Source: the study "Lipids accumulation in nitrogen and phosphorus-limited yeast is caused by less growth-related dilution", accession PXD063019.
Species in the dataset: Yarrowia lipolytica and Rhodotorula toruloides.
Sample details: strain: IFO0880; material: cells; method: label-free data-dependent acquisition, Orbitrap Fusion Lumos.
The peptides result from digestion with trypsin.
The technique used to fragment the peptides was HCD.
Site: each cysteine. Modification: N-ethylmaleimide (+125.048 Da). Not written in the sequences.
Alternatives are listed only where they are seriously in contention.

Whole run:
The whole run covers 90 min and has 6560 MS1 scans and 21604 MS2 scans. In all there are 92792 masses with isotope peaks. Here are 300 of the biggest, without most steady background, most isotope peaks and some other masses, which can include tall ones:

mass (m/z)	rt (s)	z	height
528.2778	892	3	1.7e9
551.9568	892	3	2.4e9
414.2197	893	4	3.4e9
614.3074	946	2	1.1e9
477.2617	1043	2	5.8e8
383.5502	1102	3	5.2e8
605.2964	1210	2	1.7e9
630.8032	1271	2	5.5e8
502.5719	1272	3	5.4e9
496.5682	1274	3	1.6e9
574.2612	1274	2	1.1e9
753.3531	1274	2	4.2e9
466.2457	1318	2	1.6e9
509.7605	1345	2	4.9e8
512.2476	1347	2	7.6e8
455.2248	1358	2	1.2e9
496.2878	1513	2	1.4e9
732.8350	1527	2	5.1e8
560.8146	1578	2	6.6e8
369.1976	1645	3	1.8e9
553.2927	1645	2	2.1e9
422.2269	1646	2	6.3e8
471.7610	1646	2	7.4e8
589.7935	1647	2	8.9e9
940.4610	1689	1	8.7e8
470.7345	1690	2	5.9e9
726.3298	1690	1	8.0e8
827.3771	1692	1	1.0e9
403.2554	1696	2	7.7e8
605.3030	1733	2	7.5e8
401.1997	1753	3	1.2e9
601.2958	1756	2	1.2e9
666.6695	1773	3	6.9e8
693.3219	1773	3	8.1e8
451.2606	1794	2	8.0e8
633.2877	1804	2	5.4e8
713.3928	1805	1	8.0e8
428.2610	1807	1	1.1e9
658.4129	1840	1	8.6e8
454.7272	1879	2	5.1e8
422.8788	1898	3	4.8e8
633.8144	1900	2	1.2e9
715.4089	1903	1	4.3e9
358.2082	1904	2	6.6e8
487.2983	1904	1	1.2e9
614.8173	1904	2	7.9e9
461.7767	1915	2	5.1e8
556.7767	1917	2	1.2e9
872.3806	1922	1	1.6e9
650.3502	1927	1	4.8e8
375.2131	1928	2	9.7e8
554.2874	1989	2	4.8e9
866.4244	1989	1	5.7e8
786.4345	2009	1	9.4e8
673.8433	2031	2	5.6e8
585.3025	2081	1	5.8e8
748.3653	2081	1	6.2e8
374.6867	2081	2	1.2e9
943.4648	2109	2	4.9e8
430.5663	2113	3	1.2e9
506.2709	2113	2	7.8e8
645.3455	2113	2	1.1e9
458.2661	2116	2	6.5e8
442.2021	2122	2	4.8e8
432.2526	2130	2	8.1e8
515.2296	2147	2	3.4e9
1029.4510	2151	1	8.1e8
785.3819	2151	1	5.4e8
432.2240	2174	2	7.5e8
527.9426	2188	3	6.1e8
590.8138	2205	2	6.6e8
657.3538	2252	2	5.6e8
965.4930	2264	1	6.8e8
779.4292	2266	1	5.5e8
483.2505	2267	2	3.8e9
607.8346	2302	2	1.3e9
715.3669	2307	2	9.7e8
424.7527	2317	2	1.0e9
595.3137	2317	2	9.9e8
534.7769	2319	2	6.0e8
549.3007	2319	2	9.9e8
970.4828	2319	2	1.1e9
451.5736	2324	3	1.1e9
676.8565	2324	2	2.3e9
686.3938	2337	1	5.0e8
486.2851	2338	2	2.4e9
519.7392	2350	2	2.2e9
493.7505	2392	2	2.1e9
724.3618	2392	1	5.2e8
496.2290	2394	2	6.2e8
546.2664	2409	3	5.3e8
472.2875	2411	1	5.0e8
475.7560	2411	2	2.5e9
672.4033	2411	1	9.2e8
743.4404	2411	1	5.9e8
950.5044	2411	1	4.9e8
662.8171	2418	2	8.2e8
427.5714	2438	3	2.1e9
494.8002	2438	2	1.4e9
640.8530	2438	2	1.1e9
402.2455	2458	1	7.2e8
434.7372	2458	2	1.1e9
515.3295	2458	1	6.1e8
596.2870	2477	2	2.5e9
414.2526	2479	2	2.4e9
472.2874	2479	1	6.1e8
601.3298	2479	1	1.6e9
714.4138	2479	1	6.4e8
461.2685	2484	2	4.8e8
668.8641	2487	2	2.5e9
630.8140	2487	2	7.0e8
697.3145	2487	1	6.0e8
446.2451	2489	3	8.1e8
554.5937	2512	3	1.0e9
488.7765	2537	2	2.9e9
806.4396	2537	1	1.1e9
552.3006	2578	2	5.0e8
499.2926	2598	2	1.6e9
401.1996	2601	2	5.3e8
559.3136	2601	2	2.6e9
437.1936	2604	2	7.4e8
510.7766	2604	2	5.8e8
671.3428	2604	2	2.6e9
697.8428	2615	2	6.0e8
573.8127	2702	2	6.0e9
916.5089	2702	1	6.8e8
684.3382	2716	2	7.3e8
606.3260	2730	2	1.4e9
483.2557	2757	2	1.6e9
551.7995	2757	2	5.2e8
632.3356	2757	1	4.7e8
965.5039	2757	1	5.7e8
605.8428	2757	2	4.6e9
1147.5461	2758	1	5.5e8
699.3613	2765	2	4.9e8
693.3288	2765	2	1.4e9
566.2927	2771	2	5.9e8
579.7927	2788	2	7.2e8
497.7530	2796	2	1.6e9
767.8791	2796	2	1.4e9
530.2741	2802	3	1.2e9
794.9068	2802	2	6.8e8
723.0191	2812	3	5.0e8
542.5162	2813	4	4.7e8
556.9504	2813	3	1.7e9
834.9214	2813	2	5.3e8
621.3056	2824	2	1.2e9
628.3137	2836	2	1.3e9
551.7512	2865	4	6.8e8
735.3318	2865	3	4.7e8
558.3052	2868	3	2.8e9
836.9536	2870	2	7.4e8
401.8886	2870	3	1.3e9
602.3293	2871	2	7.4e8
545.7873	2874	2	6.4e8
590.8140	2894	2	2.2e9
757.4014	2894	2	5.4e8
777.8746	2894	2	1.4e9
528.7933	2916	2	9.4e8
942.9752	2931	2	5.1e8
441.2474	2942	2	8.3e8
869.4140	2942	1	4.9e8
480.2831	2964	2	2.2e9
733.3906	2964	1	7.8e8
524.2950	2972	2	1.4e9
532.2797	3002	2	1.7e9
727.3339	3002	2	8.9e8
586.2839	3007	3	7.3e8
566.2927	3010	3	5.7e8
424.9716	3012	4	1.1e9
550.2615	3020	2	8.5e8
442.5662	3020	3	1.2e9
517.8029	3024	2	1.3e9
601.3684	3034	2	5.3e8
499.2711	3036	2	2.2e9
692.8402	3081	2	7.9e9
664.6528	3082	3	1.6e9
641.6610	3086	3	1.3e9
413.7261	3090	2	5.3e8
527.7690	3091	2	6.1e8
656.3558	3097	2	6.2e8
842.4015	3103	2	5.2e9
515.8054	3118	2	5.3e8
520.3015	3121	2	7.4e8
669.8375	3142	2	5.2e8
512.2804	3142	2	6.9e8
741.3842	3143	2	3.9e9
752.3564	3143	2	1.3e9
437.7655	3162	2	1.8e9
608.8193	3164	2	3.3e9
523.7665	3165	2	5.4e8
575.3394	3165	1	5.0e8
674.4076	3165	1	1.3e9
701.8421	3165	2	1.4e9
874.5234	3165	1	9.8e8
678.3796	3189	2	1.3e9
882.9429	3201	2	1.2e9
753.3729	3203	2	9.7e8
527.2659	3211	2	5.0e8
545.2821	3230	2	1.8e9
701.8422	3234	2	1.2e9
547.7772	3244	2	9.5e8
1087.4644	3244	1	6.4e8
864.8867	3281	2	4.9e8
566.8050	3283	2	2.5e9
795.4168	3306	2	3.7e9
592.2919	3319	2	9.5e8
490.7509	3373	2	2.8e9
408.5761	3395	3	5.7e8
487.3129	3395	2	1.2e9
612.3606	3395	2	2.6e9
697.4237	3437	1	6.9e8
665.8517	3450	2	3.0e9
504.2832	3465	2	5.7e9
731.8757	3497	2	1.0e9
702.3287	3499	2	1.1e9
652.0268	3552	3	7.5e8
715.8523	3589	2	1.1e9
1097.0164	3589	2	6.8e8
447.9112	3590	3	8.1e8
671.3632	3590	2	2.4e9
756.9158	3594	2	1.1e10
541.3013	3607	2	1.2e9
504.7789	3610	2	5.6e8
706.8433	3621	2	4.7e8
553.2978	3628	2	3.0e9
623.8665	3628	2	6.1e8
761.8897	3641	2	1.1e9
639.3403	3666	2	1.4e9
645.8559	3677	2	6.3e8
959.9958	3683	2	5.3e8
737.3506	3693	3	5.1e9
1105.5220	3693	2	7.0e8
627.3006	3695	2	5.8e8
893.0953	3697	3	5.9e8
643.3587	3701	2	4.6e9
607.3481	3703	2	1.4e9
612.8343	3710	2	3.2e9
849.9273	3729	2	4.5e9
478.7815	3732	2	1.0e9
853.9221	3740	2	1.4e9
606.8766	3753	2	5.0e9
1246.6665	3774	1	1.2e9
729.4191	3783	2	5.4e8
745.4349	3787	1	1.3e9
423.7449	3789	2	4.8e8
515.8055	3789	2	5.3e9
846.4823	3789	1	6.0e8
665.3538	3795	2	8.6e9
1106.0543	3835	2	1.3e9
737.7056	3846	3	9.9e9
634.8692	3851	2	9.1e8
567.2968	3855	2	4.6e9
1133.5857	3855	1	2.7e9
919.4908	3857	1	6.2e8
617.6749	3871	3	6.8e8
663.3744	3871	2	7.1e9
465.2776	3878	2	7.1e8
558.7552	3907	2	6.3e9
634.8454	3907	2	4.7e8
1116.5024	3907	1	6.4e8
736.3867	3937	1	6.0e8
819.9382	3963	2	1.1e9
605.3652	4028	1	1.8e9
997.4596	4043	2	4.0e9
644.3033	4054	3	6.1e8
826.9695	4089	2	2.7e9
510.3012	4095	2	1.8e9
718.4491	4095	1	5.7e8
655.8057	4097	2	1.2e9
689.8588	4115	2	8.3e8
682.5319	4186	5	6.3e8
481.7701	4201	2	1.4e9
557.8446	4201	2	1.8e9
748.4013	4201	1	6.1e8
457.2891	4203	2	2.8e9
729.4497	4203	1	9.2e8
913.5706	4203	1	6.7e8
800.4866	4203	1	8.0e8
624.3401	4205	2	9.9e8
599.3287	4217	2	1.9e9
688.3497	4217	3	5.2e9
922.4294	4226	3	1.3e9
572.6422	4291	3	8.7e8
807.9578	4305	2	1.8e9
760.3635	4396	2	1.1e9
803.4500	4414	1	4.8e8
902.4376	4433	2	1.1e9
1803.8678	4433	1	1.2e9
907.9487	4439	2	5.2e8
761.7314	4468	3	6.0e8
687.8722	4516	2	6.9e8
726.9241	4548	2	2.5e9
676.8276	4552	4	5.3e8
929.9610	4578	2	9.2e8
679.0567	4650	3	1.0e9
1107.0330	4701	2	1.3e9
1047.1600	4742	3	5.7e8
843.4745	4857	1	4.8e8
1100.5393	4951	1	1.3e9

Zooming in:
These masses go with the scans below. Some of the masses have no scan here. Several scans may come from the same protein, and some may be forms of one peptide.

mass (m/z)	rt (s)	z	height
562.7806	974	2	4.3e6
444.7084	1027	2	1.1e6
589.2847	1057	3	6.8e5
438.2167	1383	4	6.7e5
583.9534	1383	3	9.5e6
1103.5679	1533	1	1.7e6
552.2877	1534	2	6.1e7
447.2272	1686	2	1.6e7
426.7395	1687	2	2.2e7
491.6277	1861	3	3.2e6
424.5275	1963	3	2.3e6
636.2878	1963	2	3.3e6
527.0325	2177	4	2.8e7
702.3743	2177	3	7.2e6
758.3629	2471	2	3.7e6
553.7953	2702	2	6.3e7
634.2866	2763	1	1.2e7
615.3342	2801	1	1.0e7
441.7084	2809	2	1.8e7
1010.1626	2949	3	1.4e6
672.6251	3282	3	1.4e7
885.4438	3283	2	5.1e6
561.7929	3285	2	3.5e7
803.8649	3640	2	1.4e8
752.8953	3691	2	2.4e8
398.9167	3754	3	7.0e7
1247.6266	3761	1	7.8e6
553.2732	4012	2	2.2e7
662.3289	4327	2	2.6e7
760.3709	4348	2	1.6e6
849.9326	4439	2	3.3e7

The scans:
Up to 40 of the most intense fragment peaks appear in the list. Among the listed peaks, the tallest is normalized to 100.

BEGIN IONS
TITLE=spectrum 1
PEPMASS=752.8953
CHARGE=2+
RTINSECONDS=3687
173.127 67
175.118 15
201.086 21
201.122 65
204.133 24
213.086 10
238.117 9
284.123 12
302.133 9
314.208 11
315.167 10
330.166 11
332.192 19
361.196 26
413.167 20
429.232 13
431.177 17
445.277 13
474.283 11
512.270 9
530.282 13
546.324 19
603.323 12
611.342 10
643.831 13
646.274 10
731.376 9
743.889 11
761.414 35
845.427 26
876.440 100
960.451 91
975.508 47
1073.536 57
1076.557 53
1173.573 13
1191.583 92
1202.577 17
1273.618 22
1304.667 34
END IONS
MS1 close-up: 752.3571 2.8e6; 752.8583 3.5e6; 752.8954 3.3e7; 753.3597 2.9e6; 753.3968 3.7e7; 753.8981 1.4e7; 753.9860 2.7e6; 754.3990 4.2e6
What each peak is: y2 204.133 | y3 332.192 | y4 445.277 | y5 546.324 | y7 761.414 | y8 876.440 | y9 975.508 | y10 1076.557 | y11 1191.583 | y12 1304.667 | b2 201.122 | b3 314.208 | b4 429.232 | b5 530.282 | y3-NH3 315.167 | y11-H2O 1173.573 | y12-H2O^2 643.831 | b5-H2O 512.270 | b6-H2O 611.342 | a2 173.127 | parent-H2O^2 743.889 | int. VDS-H2O 284.123 | int. VDS 302.133 | int. LDT 330.166 | int. DTVD 431.177
Peptide matches:
1. SLLDTVDSQTLQGK, very strong, 99%

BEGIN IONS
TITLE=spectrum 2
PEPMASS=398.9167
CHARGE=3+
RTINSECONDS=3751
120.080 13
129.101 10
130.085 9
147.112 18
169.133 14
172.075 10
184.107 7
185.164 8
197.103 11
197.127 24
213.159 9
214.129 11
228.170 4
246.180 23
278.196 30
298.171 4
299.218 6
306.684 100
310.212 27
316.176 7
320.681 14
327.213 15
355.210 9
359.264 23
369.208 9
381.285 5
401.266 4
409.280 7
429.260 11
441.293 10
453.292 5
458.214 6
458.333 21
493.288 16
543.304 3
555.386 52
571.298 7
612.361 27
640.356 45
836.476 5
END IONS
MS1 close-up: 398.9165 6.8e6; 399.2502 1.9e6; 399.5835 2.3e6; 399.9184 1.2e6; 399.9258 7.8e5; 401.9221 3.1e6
What each peak is: -
Peptide matches: no peptide assigned

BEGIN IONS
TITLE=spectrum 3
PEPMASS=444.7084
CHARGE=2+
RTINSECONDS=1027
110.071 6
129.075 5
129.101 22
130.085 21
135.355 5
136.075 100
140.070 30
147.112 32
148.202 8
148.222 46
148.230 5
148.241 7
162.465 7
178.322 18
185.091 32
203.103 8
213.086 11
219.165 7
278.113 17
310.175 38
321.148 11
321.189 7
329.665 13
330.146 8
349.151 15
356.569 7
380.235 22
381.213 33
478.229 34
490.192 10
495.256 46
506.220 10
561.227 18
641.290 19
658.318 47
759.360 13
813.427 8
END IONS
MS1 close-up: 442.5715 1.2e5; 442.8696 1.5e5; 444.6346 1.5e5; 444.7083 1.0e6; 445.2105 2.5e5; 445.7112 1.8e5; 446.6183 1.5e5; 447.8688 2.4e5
What each peak is: y1 147.112 | y2 310.175 | y3 381.213 | y4 495.256 | y5 658.318 | y5^2 329.665 | y6 759.360 | y1-H2O 129.101 | y1-NH3 130.085 | y4-NH3 478.229 | y5-NH3 641.290 | y5-NH3^2 321.148 | b2-H2O 213.086 | b4-H2O 490.192 | b5-H2O 561.227 | a2 203.103 | int. YN 278.113 | int. YNA 349.151 | imm(Y) 136.075
Peptide matches:
1. ETYNAYK, very strong, 99%

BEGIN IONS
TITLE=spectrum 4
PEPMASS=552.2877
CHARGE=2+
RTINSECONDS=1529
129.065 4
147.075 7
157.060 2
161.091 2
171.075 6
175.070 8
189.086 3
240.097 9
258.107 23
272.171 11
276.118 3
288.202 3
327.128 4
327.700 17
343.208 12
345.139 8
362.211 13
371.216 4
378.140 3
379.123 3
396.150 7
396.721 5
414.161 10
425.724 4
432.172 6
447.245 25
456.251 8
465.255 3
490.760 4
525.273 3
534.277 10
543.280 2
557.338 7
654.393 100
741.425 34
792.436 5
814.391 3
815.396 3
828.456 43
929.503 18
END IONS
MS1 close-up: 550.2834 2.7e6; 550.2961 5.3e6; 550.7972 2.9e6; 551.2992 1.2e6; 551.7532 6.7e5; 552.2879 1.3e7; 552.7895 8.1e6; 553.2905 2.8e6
What each peak is: y2 272.171 | y3 343.208 | y5 557.338 | y6 654.393 | y6^2 327.700 | y7 741.425 | y7^2 371.216 | y8 828.456 | y9 929.503 | y9^2 465.255 | b2 175.070 | b3 276.118 | y7-H2O^2 362.211 | y9-H2O^2 456.251 | b2-H2O 157.060 | b3-H2O 258.107 | b4-H2O 345.139 | b5-H2O 432.172 | b9-H2O 814.391 | a2 147.075 | parent-H2O^2 543.280 | int. ST-CO 161.091 | int. ST-H2O 171.075 | int. ST 189.086 | b9-H2O iso1 815.396
Peptide matches:
1. SSTSSPTLAPR, very strong, 99%

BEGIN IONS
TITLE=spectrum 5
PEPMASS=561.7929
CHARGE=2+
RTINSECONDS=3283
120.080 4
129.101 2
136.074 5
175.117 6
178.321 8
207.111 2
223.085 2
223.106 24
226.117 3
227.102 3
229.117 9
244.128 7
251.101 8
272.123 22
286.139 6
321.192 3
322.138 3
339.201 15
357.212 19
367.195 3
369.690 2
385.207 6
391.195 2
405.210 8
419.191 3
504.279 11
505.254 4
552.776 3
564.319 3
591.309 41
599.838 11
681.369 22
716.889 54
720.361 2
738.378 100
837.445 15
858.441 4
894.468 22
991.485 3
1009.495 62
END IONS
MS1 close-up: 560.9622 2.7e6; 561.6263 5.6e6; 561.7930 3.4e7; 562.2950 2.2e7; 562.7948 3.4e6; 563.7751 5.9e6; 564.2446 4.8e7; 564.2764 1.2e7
What each peak is: y1 175.117 | y3 405.210 | y4 504.279 | y5 591.309 | y6 738.378 | y6^2 369.690 | y7 837.445 | y8 894.468 | y9 1009.495 | y9^2 505.254 | b2 229.117 | b3 286.139 | b4 385.207 | y6-H2O 720.361 | y9-H2O 991.485 | b4-H2O 367.195 | a4 357.212 | int. DGV 272.123 | int. GVFS 391.195 | int. DGVF 419.191 | imm(F) 120.080
Peptide matches:
1. LDGVFSVTER, very strong, 99%

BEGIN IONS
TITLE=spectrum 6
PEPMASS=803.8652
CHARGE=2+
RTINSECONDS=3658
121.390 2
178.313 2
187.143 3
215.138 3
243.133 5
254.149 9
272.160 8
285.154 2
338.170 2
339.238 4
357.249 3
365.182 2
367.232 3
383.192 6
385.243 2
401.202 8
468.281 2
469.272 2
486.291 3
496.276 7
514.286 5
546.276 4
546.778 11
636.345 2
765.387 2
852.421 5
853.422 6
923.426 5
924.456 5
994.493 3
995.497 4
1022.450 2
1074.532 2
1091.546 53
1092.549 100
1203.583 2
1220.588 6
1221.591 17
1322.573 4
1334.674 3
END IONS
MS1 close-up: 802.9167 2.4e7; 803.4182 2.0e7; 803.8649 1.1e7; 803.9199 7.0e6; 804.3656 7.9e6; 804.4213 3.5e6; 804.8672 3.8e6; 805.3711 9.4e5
What each peak is: -
Peptide matches: unassigned

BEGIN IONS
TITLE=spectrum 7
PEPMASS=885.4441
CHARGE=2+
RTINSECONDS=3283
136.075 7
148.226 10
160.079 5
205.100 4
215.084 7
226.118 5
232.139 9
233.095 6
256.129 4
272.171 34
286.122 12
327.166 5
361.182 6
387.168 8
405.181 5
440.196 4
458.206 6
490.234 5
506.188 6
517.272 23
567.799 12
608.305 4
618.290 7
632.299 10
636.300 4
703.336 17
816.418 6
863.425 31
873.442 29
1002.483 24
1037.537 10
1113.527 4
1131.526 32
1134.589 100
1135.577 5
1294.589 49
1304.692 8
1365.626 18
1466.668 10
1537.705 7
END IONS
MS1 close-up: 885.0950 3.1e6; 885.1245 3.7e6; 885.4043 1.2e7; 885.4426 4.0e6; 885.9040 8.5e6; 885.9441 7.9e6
What each peak is: y2 272.171 | y9 1037.537 | y10 1134.589 | y10^2 567.799 | y12 1304.692 | b6 636.300 | b5-NH3 506.188 | b6-H2O 618.290 | a6 608.305 | imm(Y) 136.075
Peptide matches:
1. QSSYGLPPPINTQDPR, strong, 90%
Likely co-fragmented peptide: MTATAYEEGLADGVEGR (2+), giving y2 232.139 | b2 233.095 | y3 361.182 | b4 405.181 | y5 517.272 | y6 632.299 | y7 703.336 | y8 816.418 | y9 873.442 | y10 1002.483 | y11 1131.526 | y12 1294.589 | y13 1365.626 | y14 1466.668 | y15 1537.705

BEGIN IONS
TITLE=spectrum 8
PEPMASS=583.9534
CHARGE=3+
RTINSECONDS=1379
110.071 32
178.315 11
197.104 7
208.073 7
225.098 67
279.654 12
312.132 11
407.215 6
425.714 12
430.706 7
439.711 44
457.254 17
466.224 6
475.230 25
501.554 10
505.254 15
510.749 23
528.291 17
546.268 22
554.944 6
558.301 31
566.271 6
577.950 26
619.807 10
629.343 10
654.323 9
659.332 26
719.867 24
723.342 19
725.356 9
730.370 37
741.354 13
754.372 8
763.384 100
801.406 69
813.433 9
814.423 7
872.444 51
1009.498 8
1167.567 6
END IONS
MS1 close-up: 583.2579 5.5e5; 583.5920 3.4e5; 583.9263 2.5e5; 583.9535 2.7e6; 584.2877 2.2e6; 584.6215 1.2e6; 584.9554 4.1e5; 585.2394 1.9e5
What each peak is: y4 457.254 | y5 528.291 | y6 659.332 | y7 730.370 | y8 801.406 | y9 872.444 | y10 1009.498 | y10^2 505.254 | y12 1167.567 | y13^2 619.807 | y15^2 719.867 | y16^2 763.384 | y17^3 554.944 | b2 225.098 | b3 312.132 | b8 741.354 | b9^2 439.711 | b10^2 475.230 | b11^2 510.749 | b12^2 546.268 | y16-H2O^2 754.372 | b8-H2O 723.342 | b9-H2O^2 430.706 | b10-H2O^2 466.224 | a2 197.104 | parent-H2O^3 577.950 | imm(H) 110.071
Peptide matches:
1. SHSSLASAHAAAMAPQGR, very strong, 99%

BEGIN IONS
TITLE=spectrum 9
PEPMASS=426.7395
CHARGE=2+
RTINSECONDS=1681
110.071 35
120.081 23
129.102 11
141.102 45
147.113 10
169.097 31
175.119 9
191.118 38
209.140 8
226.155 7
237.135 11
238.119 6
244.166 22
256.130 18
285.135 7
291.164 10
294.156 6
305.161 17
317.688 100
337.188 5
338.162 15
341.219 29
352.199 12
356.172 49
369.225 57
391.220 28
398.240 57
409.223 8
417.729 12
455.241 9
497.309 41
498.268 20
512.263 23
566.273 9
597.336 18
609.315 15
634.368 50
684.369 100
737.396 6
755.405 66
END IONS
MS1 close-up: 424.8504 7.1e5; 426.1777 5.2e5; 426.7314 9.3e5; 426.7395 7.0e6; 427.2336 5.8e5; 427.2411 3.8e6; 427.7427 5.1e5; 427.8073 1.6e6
What each peak is: y1 147.113 | y2 244.166 | y3 341.219 | y4 398.240 | y5 497.309 | y6 634.368 | y6^2 317.688 | y7^2 391.220 | b3 356.172 | b4 455.241 | b5 512.263 | b6 609.315 | b6^2 305.161 | y1-H2O 129.102 | y2-H2O 226.155 | b3-H2O 338.162 | a2 191.118 | int. HV-CO 209.140 | int. HV 237.135 | int. FH 285.135 | int. HVG 294.156 | imm(H) 110.071 | imm(F) 120.081
Peptide matches:
1. AFHVGPPK, very strong, 99%

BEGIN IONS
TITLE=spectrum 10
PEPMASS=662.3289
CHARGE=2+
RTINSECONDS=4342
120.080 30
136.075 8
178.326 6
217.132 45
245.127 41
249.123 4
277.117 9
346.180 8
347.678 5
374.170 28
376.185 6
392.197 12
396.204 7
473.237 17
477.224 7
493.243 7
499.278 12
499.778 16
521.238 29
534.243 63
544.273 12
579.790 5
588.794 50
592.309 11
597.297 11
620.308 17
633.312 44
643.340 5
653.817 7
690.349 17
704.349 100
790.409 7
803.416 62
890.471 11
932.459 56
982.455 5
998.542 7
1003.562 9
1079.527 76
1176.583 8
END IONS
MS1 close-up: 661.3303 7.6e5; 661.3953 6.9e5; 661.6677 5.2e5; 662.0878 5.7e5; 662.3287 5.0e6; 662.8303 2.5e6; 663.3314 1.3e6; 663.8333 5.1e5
What each peak is: y3 346.180 | y4 477.224 | y5 534.243 | y6 633.312 | y7 704.349 | y8 803.416 | y9 932.459 | y10 1079.527 | y11 1176.583 | y11^2 588.794 | b2 245.127 | b3 392.197 | b4 521.238 | b5 620.308 | b7 790.409 | y11-H2O^2 579.790 | a2 217.132 | a4 493.243 | a5 592.309 | parent-NH3^2 653.817 | int. FE-CO 249.123 | int. FE 277.117 | int. PFE 374.170 | int. FEV 376.185 | int. PFEV 473.237 | int. PFEVA 544.273 | int. PFEVAV 643.340 | imm(F) 120.080
Peptide matches:
1. FPFEVAVGMNGR, very strong, 99%

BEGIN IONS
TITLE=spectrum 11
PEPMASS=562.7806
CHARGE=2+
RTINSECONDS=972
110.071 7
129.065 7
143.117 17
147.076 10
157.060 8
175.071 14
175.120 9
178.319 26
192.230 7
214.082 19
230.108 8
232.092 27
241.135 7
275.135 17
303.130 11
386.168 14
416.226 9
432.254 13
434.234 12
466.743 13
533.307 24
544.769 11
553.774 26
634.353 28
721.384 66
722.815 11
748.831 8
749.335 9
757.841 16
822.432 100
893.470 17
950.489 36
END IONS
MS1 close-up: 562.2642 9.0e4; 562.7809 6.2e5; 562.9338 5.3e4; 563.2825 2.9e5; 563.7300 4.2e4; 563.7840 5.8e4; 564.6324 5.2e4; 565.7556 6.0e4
What each peak is: y1 175.120 | y4 432.254 | y5 533.307 | y6 634.353 | y7 721.384 | y8 822.432 | y9 893.470 | y10 950.489 | b2 175.071 | b3 232.092 | b4 303.130 | y10-H2O^2 466.743 | b2-H2O 157.060 | b3-H2O 214.082 | b5-H2O 386.168 | a2 147.076 | a4 275.135 | parent-H2O^2 553.774 | int. GA 129.065
Peptide matches:
1. SSGATSTTGSIR, very strong, 99%

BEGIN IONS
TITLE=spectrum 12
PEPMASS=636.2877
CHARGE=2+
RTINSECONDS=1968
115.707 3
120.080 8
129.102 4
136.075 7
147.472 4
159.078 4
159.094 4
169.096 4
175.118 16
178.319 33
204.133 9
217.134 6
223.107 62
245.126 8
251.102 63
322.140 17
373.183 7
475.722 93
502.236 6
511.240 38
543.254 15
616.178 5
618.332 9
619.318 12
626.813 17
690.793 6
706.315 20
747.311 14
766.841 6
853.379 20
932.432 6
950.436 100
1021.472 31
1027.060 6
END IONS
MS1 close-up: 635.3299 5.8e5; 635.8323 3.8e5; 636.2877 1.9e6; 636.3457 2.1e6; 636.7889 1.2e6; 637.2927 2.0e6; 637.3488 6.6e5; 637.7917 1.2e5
What each peak is: y2 204.133 | y5 543.254 | y6 706.315 | y7 853.379 | y8 950.436 | y8^2 475.722 | y9 1021.472 | y9^2 511.240 | b2 251.102 | b3 322.140 | y1-H2O 129.102 | y8-H2O 932.432 | y9-H2O^2 502.236 | a2 223.107 | int. AP 169.096 | int. PF-CO 217.134 | int. PF 245.126 | int. PFYSHD 747.311 | imm(F) 120.080 | imm(Y) 136.075
Peptide matches:
1. SYAPFYSHDGK, very strong, 99%

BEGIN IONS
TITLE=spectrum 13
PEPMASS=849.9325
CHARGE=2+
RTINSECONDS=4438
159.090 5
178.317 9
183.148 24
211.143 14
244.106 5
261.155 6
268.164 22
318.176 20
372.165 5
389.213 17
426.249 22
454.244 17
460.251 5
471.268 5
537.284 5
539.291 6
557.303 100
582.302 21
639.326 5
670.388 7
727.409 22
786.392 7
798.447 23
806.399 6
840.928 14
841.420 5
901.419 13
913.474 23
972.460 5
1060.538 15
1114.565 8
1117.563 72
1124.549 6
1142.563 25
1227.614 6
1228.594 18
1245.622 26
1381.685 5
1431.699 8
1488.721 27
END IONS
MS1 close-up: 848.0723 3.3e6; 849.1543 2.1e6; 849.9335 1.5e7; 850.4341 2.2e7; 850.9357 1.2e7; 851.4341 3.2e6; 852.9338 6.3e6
What each peak is: y3 261.155 | y4 318.176 | y5 389.213 | y6 460.251 | y7 557.303 | y8 670.388 | y9 727.409 | y10 798.447 | y11 913.474 | y12 1060.538 | y13 1117.563 | y14 1245.622 | y15 1431.699 | y16 1488.721 | b2 211.143 | b3 268.164 | b4 454.244 | b5 582.302 | b6 639.326 | b7 786.392 | b8 901.419 | b9 972.460 | b11 1142.563 | b14 1381.685 | y14-H2O 1227.614 | y14-NH3 1228.594 | b11-H2O 1124.549 | a2 183.148 | a4 426.249 | a11 1114.565 | parent-H2O^2 840.928 | parent-NH3^2 841.420 | int. GW 244.106 | int. GWQ 372.165 | imm(W) 159.090
Peptide matches:
1. PLGWQGFDAGLPAAGGGK, very strong, 99%

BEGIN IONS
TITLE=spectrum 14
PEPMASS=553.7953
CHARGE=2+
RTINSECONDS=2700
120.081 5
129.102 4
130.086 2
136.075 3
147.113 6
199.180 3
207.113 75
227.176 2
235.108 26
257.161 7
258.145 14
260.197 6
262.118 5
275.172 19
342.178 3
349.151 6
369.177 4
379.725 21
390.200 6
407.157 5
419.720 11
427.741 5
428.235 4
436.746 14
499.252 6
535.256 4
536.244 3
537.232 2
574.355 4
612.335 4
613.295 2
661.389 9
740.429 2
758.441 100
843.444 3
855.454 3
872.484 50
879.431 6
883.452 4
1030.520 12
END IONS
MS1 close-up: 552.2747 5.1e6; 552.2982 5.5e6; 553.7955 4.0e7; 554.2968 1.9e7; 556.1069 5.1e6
What each peak is: y1 147.113 | y2 260.197 | y5 574.355 | y6 661.389 | y7 758.441 | y7^2 379.725 | y8 872.484 | y8^2 436.746 | b2 235.108 | b3 349.151 | y1-H2O 129.102 | y1-NH3 130.086 | y7-H2O 740.429 | y8-NH3 855.454 | y8-H2O^2 427.741 | y8-NH3^2 428.235 | a2 207.113 | int. FN 262.118 | int. PSTNV 499.252 | int. PSTNVL 612.335 | imm(F) 120.081
Peptide matches:
1. SFNPSTNVLK, very strong, 99%

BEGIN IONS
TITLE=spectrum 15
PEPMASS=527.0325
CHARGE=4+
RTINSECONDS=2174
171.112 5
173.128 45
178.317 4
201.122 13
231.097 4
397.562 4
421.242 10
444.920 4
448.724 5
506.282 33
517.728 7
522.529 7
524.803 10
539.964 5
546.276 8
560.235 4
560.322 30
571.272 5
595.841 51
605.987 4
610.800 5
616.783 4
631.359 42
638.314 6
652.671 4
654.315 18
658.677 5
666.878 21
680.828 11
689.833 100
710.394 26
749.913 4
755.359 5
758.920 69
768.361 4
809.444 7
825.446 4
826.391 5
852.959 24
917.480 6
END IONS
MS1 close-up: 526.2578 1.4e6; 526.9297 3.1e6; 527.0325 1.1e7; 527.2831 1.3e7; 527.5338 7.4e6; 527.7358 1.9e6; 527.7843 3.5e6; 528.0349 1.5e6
What each peak is: y9^2 524.803 | y10^2 560.322 | y11^2 595.841 | y11^3 397.562 | y12^2 631.359 | y12^3 421.242 | y13^2 666.878 | y13^3 444.920 | y14^2 710.394 | y15^2 758.920 | y15^3 506.282 | y16^2 809.444 | y16^3 539.964 | y17^2 852.959 | y18^2 917.480 | b2 171.112 | y15-H2O^2 749.913 | b6-H2O 571.272 | b8-H2O 755.359 | b9-H2O 826.391 | parent-H2O^4 522.529 | int. TE 231.097
Peptide matches:
1. IGTESTPSAAAASRPHVSPLR, very strong, 99%

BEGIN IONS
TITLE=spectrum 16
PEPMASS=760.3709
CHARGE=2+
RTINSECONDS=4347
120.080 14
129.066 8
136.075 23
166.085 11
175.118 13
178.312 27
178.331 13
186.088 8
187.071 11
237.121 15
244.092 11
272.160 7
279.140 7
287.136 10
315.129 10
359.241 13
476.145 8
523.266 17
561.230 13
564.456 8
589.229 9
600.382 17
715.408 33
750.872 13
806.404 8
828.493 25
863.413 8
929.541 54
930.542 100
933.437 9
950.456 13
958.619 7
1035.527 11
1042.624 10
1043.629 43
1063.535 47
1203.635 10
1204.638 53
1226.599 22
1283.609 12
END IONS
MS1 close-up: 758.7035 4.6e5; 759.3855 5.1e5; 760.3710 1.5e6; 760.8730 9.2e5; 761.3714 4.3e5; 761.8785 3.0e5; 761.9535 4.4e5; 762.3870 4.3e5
What each peak is: y1 166.085 | y2 237.121 | b7 806.404 | b8 863.413 | b9 950.456 | b10 1063.535 | b11 1226.599 | b12 1283.609 | b9-NH3 933.437 | b10-H2O^2 523.266 | imm(F) 120.080 | imm(Y) 136.075
Peptide matches:
1. RLGNMYAGSLYGAF, very strong, 99%

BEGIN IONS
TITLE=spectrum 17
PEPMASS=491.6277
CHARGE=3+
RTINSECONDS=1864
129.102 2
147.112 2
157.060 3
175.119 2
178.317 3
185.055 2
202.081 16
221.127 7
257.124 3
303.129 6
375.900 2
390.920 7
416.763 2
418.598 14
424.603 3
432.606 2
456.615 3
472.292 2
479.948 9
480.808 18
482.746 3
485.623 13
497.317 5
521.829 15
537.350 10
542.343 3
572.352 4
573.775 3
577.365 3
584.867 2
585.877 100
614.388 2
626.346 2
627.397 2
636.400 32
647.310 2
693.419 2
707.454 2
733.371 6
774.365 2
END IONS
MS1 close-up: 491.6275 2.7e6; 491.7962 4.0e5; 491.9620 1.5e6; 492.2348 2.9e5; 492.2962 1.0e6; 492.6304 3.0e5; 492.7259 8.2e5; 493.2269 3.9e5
What each peak is: y1 147.112 | y4 497.317 | y6 707.454 | y8^2 480.808 | y9^2 537.350 | y10^2 585.877 | y10^3 390.920 | y11^2 636.400 | y11^3 424.603 | y12^2 693.419 | b2 202.081 | b3 303.129 | y1-H2O 129.102 | y8-NH3^2 472.292 | y10-NH3^2 577.365 | y11-H2O^2 627.397 | b2-NH3 185.055 | parent-H2O^3 485.623
Peptide matches:
1. SNTPLPRPIPPRK, very strong, 99%

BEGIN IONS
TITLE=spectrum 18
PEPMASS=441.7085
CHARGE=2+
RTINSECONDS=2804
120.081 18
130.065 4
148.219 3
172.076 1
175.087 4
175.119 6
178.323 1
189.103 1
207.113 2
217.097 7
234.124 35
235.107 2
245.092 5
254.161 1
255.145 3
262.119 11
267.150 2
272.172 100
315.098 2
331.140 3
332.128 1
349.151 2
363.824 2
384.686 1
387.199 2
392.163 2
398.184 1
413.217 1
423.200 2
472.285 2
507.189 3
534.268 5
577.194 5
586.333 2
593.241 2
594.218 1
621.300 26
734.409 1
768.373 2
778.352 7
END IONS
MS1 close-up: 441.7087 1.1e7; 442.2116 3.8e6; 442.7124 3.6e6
What each peak is: y1 175.119 | y2 272.172 | y3 387.199 | y4 534.268 | y5 621.300 | y6 768.373 | y6^2 384.686 | b2 262.119 | b3 349.151 | y2-H2O 254.161 | y2-NH3 255.145 | b2-NH3 245.092 | b3-H2O 331.140 | b3-NH3 332.128 | b5-H2O 593.241 | b5-NH3 594.218 | a2 234.124 | int. FS-CO 207.113 | int. FS-H2O 217.097 | int. FS 235.107 | imm(F) 120.081
Peptide matches:
1. NFSFDPR, very strong, 99%

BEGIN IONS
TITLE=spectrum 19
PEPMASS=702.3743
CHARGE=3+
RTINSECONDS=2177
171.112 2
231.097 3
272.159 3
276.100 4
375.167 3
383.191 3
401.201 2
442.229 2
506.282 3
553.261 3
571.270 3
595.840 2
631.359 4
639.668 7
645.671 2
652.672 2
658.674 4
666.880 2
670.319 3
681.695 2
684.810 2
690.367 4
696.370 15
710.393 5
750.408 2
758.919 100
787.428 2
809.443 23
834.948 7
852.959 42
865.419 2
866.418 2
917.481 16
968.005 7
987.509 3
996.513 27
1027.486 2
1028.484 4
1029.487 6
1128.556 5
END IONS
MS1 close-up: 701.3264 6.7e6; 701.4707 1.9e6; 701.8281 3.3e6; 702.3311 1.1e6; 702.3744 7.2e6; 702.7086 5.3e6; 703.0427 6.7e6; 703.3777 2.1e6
Same neutral mass as scan 15, in a different charge state and at about the same time. Shared peaks include scan 15's y11^2, y12^2, y13^2, y14^2, y15^2, y16^2, y17^2 and y18^2.
What each peak is: y11^2 595.840 | y12^2 631.359 | y13^2 666.880 | y14^2 710.393 | y15^2 758.919 | y16^2 809.443 | y17^2 852.959 | y18^2 917.481 | y19^2 968.005 | y19^3 645.671 | y20^2 996.513 | b2 171.112 | b3 272.159 | b4 401.201 | y15-NH3^2 750.408 | y20-H2O^2 987.509 | b4-H2O 383.191 | b6-H2O 571.270 | parent-H2O^3 696.370 | int. TE 231.097
Peptide matches:
1. IGTESTPSAAAASRPHVSPLR, very strong, 99%

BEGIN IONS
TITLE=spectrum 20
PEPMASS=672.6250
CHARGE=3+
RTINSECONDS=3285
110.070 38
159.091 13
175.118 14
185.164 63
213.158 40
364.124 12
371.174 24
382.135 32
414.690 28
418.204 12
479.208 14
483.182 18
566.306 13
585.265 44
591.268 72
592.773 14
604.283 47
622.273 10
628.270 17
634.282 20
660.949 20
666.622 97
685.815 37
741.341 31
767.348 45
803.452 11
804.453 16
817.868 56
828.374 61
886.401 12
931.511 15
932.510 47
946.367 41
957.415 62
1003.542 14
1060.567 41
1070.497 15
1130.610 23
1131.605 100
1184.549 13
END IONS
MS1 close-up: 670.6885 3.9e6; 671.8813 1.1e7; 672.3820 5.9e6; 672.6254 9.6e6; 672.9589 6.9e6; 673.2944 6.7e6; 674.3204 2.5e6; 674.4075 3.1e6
What each peak is: y1 175.118 | y3 418.204 | y4 604.283 | y5 741.341 | y5^2 371.174 | y6 828.374 | y6^2 414.690 | y7 957.415 | y7^2 479.208 | y8 1070.497 | y9 1184.549 | y9^2 592.773 | y10^2 685.815 | y11^2 767.348 | y12^2 817.868 | y13^2 886.401 | y13^3 591.268 | y14^3 634.282 | b3 382.135 | b4 483.182 | b7 946.367 | b3-H2O 364.124 | parent-H2O^3 666.622 | imm(H) 110.070 | imm(W) 159.091
Peptide matches:
1. DEHTYWNIESHWNER, very strong, 99%

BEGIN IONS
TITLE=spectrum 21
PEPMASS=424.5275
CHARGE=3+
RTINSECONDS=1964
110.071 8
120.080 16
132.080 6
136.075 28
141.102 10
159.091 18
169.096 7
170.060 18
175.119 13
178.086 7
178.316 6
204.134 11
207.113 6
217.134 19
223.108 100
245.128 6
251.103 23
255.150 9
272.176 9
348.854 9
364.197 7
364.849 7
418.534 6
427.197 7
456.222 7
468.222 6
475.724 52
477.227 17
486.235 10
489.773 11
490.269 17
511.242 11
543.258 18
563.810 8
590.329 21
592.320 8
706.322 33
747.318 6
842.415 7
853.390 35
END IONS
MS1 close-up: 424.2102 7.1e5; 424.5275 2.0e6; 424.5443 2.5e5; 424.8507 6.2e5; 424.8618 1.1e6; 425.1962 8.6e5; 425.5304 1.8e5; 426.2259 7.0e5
Same neutral mass as scan 12, at another charge and at about the same time. The peaks in common include scan 12's b2, y2, y5, y6, y7, y8^2 and y9^2.
What each peak is: y2 204.134 | y4 456.222 | y5 543.258 | y6 706.322 | y7 853.390 | y7^2 427.197 | y8^2 475.724 | y9^2 511.242 | b2 251.103 | a2 223.108 | int. AP-CO 141.102 | int. AP 169.096 | int. PF-CO 217.134 | int. PF 245.128 | int. PFYSHD 747.318 | imm(H) 110.071 | imm(F) 120.080 | imm(Y) 136.075
Peptide matches:
1. SYAPFYSHDGK, very strong, 99%

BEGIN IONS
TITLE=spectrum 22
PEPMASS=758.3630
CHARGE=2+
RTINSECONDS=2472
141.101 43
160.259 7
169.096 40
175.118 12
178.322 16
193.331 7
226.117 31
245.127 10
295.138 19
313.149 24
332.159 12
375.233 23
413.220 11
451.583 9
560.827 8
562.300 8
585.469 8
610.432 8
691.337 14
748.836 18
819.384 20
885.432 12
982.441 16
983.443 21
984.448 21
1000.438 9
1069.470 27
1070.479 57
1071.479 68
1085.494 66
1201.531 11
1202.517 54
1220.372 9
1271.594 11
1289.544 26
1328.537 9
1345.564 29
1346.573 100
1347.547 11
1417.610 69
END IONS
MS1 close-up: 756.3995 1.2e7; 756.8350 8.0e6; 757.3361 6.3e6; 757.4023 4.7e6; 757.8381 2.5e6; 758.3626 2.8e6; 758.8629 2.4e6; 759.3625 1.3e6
What each peak is: -
Peptide matches: none found

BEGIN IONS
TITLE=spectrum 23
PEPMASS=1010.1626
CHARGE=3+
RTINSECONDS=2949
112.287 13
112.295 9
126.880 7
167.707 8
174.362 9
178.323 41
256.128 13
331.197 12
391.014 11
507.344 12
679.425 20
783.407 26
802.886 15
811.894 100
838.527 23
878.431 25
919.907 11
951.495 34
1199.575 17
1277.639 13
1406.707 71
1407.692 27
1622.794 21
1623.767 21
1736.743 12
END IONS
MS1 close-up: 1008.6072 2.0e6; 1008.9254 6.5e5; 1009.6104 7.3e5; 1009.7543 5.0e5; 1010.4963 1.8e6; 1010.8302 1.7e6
What each peak is: y8 878.431 | y11 1199.575 | y15 1622.794 | y15^2 811.894 | b8 783.407 | b10 951.495 | b14 1277.639 | b15 1406.707 | y15-H2O^2 802.886 | int. PAS 256.128
Peptide matches:
1. GAARPTTQPAPASAEPPQTSSFPSSFAQNK, weak, 60%

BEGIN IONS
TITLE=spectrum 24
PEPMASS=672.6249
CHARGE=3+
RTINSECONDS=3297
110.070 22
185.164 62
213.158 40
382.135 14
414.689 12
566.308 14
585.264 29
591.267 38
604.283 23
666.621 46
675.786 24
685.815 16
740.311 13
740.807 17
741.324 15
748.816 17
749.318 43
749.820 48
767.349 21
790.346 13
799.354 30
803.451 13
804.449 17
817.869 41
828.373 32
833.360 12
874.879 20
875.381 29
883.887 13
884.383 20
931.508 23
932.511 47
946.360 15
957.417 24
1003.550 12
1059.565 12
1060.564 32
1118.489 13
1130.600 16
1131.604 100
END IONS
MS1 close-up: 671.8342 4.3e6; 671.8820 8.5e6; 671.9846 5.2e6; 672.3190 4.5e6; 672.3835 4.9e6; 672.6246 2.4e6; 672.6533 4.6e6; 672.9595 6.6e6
The same precursor as scan 20 and at about the same time. Recurring here: that scan's y4, y6, y6^2, y7, y10^2, y11^2, y12^2 and y13^3.
What each peak is: y4 604.283 | y6 828.373 | y6^2 414.689 | y7 957.417 | y10^2 685.815 | y11^2 767.349 | y12^2 817.869 | y13^3 591.267 | b3 382.135 | b7 946.360 | parent-H2O^3 666.621 | imm(H) 110.070
Peptide matches:
1. DEHTYWNIESHWNER, very strong, 99%
Likely co-fragmented peptide: LVAGAGATELELAK (2+), giving b2 213.158 | y7 803.451 | y9 931.508 | y11 1059.565 | y12 1130.600

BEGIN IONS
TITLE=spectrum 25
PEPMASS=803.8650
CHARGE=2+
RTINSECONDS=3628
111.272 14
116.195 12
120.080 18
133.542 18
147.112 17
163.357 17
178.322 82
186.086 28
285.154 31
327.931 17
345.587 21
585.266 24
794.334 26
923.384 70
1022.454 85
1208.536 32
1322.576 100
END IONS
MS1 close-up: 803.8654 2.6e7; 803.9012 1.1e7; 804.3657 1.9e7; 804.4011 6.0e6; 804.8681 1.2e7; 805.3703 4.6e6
What each peak is: y7 794.334 | y8 923.384 | y9 1022.454 | y10 1208.536 | y11 1322.576 | b2 186.086 | b3 285.154 | b5 585.266
Peptide matches:
1. NAVNWVESSSWDGR, strong, 90%

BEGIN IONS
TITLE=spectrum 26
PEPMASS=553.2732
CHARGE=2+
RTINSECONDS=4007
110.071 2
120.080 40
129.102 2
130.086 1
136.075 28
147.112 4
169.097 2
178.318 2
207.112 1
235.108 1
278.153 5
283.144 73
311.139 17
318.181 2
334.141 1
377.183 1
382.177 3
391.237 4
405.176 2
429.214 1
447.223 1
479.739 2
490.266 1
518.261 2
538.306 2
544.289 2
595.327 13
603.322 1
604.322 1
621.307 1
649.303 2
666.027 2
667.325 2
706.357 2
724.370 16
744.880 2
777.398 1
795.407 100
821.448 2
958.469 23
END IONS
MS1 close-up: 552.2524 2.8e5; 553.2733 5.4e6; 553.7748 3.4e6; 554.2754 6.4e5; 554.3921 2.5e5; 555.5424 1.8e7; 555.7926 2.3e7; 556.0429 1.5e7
What each peak is: y1 147.112 | y2 278.153 | y3 391.237 | y4 538.306 | y5 595.327 | y6 724.370 | y7 795.407 | y8 958.469 | y8^2 479.739 | b2 311.139 | b3 382.177 | y1-H2O 129.102 | y1-NH3 130.086 | y6-H2O 706.357 | y7-H2O 777.398 | a2 283.144 | int. YA-CO 207.112 | int. YA 235.108 | int. GFL 318.181 | int. EGF 334.141 | int. AEGF 405.176 | int. EGFL 447.223 | imm(F) 120.080 | imm(Y) 136.075
Peptide matches:
1. FYAEGFLMK, very strong, 99%

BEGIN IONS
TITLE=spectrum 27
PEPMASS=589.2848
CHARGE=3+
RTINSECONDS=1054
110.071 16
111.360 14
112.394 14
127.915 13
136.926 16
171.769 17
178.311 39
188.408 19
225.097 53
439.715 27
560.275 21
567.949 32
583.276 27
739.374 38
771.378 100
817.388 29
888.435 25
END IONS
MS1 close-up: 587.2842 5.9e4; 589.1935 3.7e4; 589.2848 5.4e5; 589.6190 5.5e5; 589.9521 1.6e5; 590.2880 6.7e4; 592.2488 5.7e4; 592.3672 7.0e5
Against scan 8, this peptide measures about 15.99 Da heavier. The peaks in common include that scan's b2 and b9^2. Moved by the same mass, divided by the ion's charge: that scan's y8 to 817.388, y9 to 888.435, y16^2 to 771.378, y17^3 to 560.275.
What each peak is: y8 817.388 | y9 888.435 | y16^2 771.378 | y17^3 560.275 | b2 225.097 | b6 583.276 | b9^2 439.715 | y16-CH4SO^2 739.374 | parent-CH4SO^3 567.949 | imm(H) 110.071
Peptide matches:
1. SHSSLASAHAAAM[Oxidation]APQGR, weak, 60%

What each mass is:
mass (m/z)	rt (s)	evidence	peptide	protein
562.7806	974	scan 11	SSGATSTTGSIR	Putative Ser/Thr protein kinase (A0A0K3C8K2)
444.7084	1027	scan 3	ETYNAYK	BY PROTMAP: gi|647398297|emb|CDR42071.1| RHTO0S06e09450g1_1 [Rhodosporidium toruloides] (A0A0K3CBI4)
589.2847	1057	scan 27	SHSSLASAHAAAM[Oxidation]APQGR (uncertain)	Putative Ser/Thr protein kinase (A0A0K3C8K2), if the peptide is right
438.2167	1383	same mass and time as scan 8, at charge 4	SHSSLASAHAAAMAPQGR	Putative Ser/Thr protein kinase (A0A0K3C8K2)
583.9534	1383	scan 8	SHSSLASAHAAAMAPQGR	Putative Ser/Thr protein kinase (A0A0K3C8K2)
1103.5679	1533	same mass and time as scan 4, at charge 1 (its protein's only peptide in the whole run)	SSTSSPTLAPR	BY PROTMAP: gi|472583692|gb|EMS21316.1| bis(5'-nucleosyl)-tetraphosphatase [Rhodosporidium toruloides NP11] gi|647403264|emb|CDR49406.1| RHTO0S26e01068g1_1 [Rhodosporidium toruloides] (A0A0K3CCA1) (rests on one peptide)
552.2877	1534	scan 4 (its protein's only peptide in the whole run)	SSTSSPTLAPR	BY PROTMAP: gi|472583692|gb|EMS21316.1| bis(5'-nucleosyl)-tetraphosphatase [Rhodosporidium toruloides NP11] gi|647403264|emb|CDR49406.1| RHTO0S26e01068g1_1 [Rhodosporidium toruloides] (A0A0K3CCA1) (rests on one peptide)
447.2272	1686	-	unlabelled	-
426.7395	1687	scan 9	AFHVGPPK	BY PROTMAP: gi|472588504|gb|EMS25976.1| CCR4-NOT transcriptional complex subunit CAF120 [Rhodosporidium toruloides NP11] gi|647396296|emb|CDR38336.1| RHTO0S03e08394g1_1 [Rhodosporidium toruloides] (A0A0K3C835)
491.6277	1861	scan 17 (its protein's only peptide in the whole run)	SNTPLPRPIPPRK	tRNA pseudouridine(55) synthase (A0A061APH0) (rests on one peptide)
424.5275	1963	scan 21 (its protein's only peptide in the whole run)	SYAPFYSHDGK	histidine kinase (A0A0K3CB90) (rests on one peptide)
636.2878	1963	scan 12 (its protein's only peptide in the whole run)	SYAPFYSHDGK	histidine kinase (A0A0K3CB90) (rests on one peptide)
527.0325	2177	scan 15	IGTESTPSAAAASRPHVSPLR	Putative Ser/Thr protein kinase (A0A0K3C8K2)
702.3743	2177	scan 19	IGTESTPSAAAASRPHVSPLR	Putative Ser/Thr protein kinase (A0A0K3C8K2)
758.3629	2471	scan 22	unlabelled	-
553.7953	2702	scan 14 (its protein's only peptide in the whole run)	SFNPSTNVLK	RHTO0S02e06414g1_1 (A0A061AGR0) (rests on one peptide)
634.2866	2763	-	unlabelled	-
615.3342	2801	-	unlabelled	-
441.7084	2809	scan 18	NFSFDPR	BY PROTMAP: gi|472588504|gb|EMS25976.1| CCR4-NOT transcriptional complex subunit CAF120 [Rhodosporidium toruloides NP11] gi|647396296|emb|CDR38336.1| RHTO0S03e08394g1_1 [Rhodosporidium toruloides] (A0A0K3C835)
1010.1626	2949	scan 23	GAARPTTQPAPASAEPPQTSSFPSSFAQNK (uncertain)	BY PROTMAP: gi|472588504|gb|EMS25976.1| CCR4-NOT transcriptional complex subunit CAF120 [Rhodosporidium toruloides NP11] gi|647396296|emb|CDR38336.1| RHTO0S03e08394g1_1 [Rhodosporidium toruloides] (A0A0K3C835), if the peptide is right
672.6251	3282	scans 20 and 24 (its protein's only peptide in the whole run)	DEHTYWNIESHWNER	Dolichyl-phosphate-mannose--protein mannosyltransferase (A0A061AIL4) (rests on one peptide)
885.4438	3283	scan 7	QSSYGLPPPINTQDPR	BY PROTMAP: gi|472588504|gb|EMS25976.1| CCR4-NOT transcriptional complex subunit CAF120 [Rhodosporidium toruloides NP11] gi|647396296|emb|CDR38336.1| RHTO0S03e08394g1_1 [Rhodosporidium toruloides] (A0A0K3C835)
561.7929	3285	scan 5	LDGVFSVTER	BY PROTMAP: gi|647398297|emb|CDR42071.1| RHTO0S06e09450g1_1 [Rhodosporidium toruloides] (A0A0K3CBI4)
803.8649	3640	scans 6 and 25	NAVNWVESSSWDGR	asparagine--tRNA ligase (A0A0K3C8H1)
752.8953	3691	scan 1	SLLDTVDSQTLQGK	asparagine--tRNA ligase (A0A0K3C8H1)
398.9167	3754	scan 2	unlabelled	-
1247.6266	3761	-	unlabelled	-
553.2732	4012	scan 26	FYAEGFLMK	BY PROTMAP: gi|472588504|gb|EMS25976.1| CCR4-NOT transcriptional complex subunit CAF120 [Rhodosporidium toruloides NP11] gi|647396296|emb|CDR38336.1| RHTO0S03e08394g1_1 [Rhodosporidium toruloides] (A0A0K3C835)
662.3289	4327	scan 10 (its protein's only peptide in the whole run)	FPFEVAVGMNGR	Ribosomal RNA-processing protein 40 (A0A0K3C933) (rests on one peptide)
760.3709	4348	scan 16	RLGNMYAGSLYGAF	asparagine--tRNA ligase (A0A0K3C8H1)
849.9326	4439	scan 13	PLGWQGFDAGLPAAGGGK	BY PROTMAP: gi|472588504|gb|EMS25976.1| CCR4-NOT transcriptional complex subunit CAF120 [Rhodosporidium toruloides NP11] gi|647396296|emb|CDR38336.1| RHTO0S03e08394g1_1 [Rhodosporidium toruloides] (A0A0K3C835)

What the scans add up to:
- Scans 1, 16 and 25: 3 peptides of asparagine--tRNA ligase (FGENESH: predicted gene_2.193, A0A0K3C8H1). These scans cover residues 716-729, 916-929 and 931-944 of its 1058 residues.
- Scans 3 and 5: 2 peptides of BY PROTMAP: gi|647398297|emb|CDR42071.1| RHTO0S06e09450g1_1 [Rhodosporidium toruloides] (FGENESH: predicted gene_3.560, A0A0K3CBI4). These scans cover residues 424-430 and 482-491 of its 866 residues.
- Scans 7, 9, 13, 18 and 26: 5 peptides of BY PROTMAP: gi|472588504|gb|EMS25976.1| CCR4-NOT transcriptional complex subunit CAF120 [Rhodosporidium toruloides NP11] gi|647396296|emb|CDR38336.1| RHTO0S03e08394g1_1 [Rhodosporidium toruloides] (FGENESH: predicted gene_1.521, A0A0K3C835). These scans cover residues 53-68, 171-179, 310-327, 513-519 and 1072-1079 of its 1606 residues. Scan 23 may belong here too.
- Scans 8, 11, 15 and 19: 3 peptides of Putative Ser/Thr protein kinase (FGENESH: predicted gene_1.661, A0A0K3C8K2). These scans cover residues 85-102, 1054-1065 and 1242-1262 of its 1393 residues. Scan 27 may belong here too.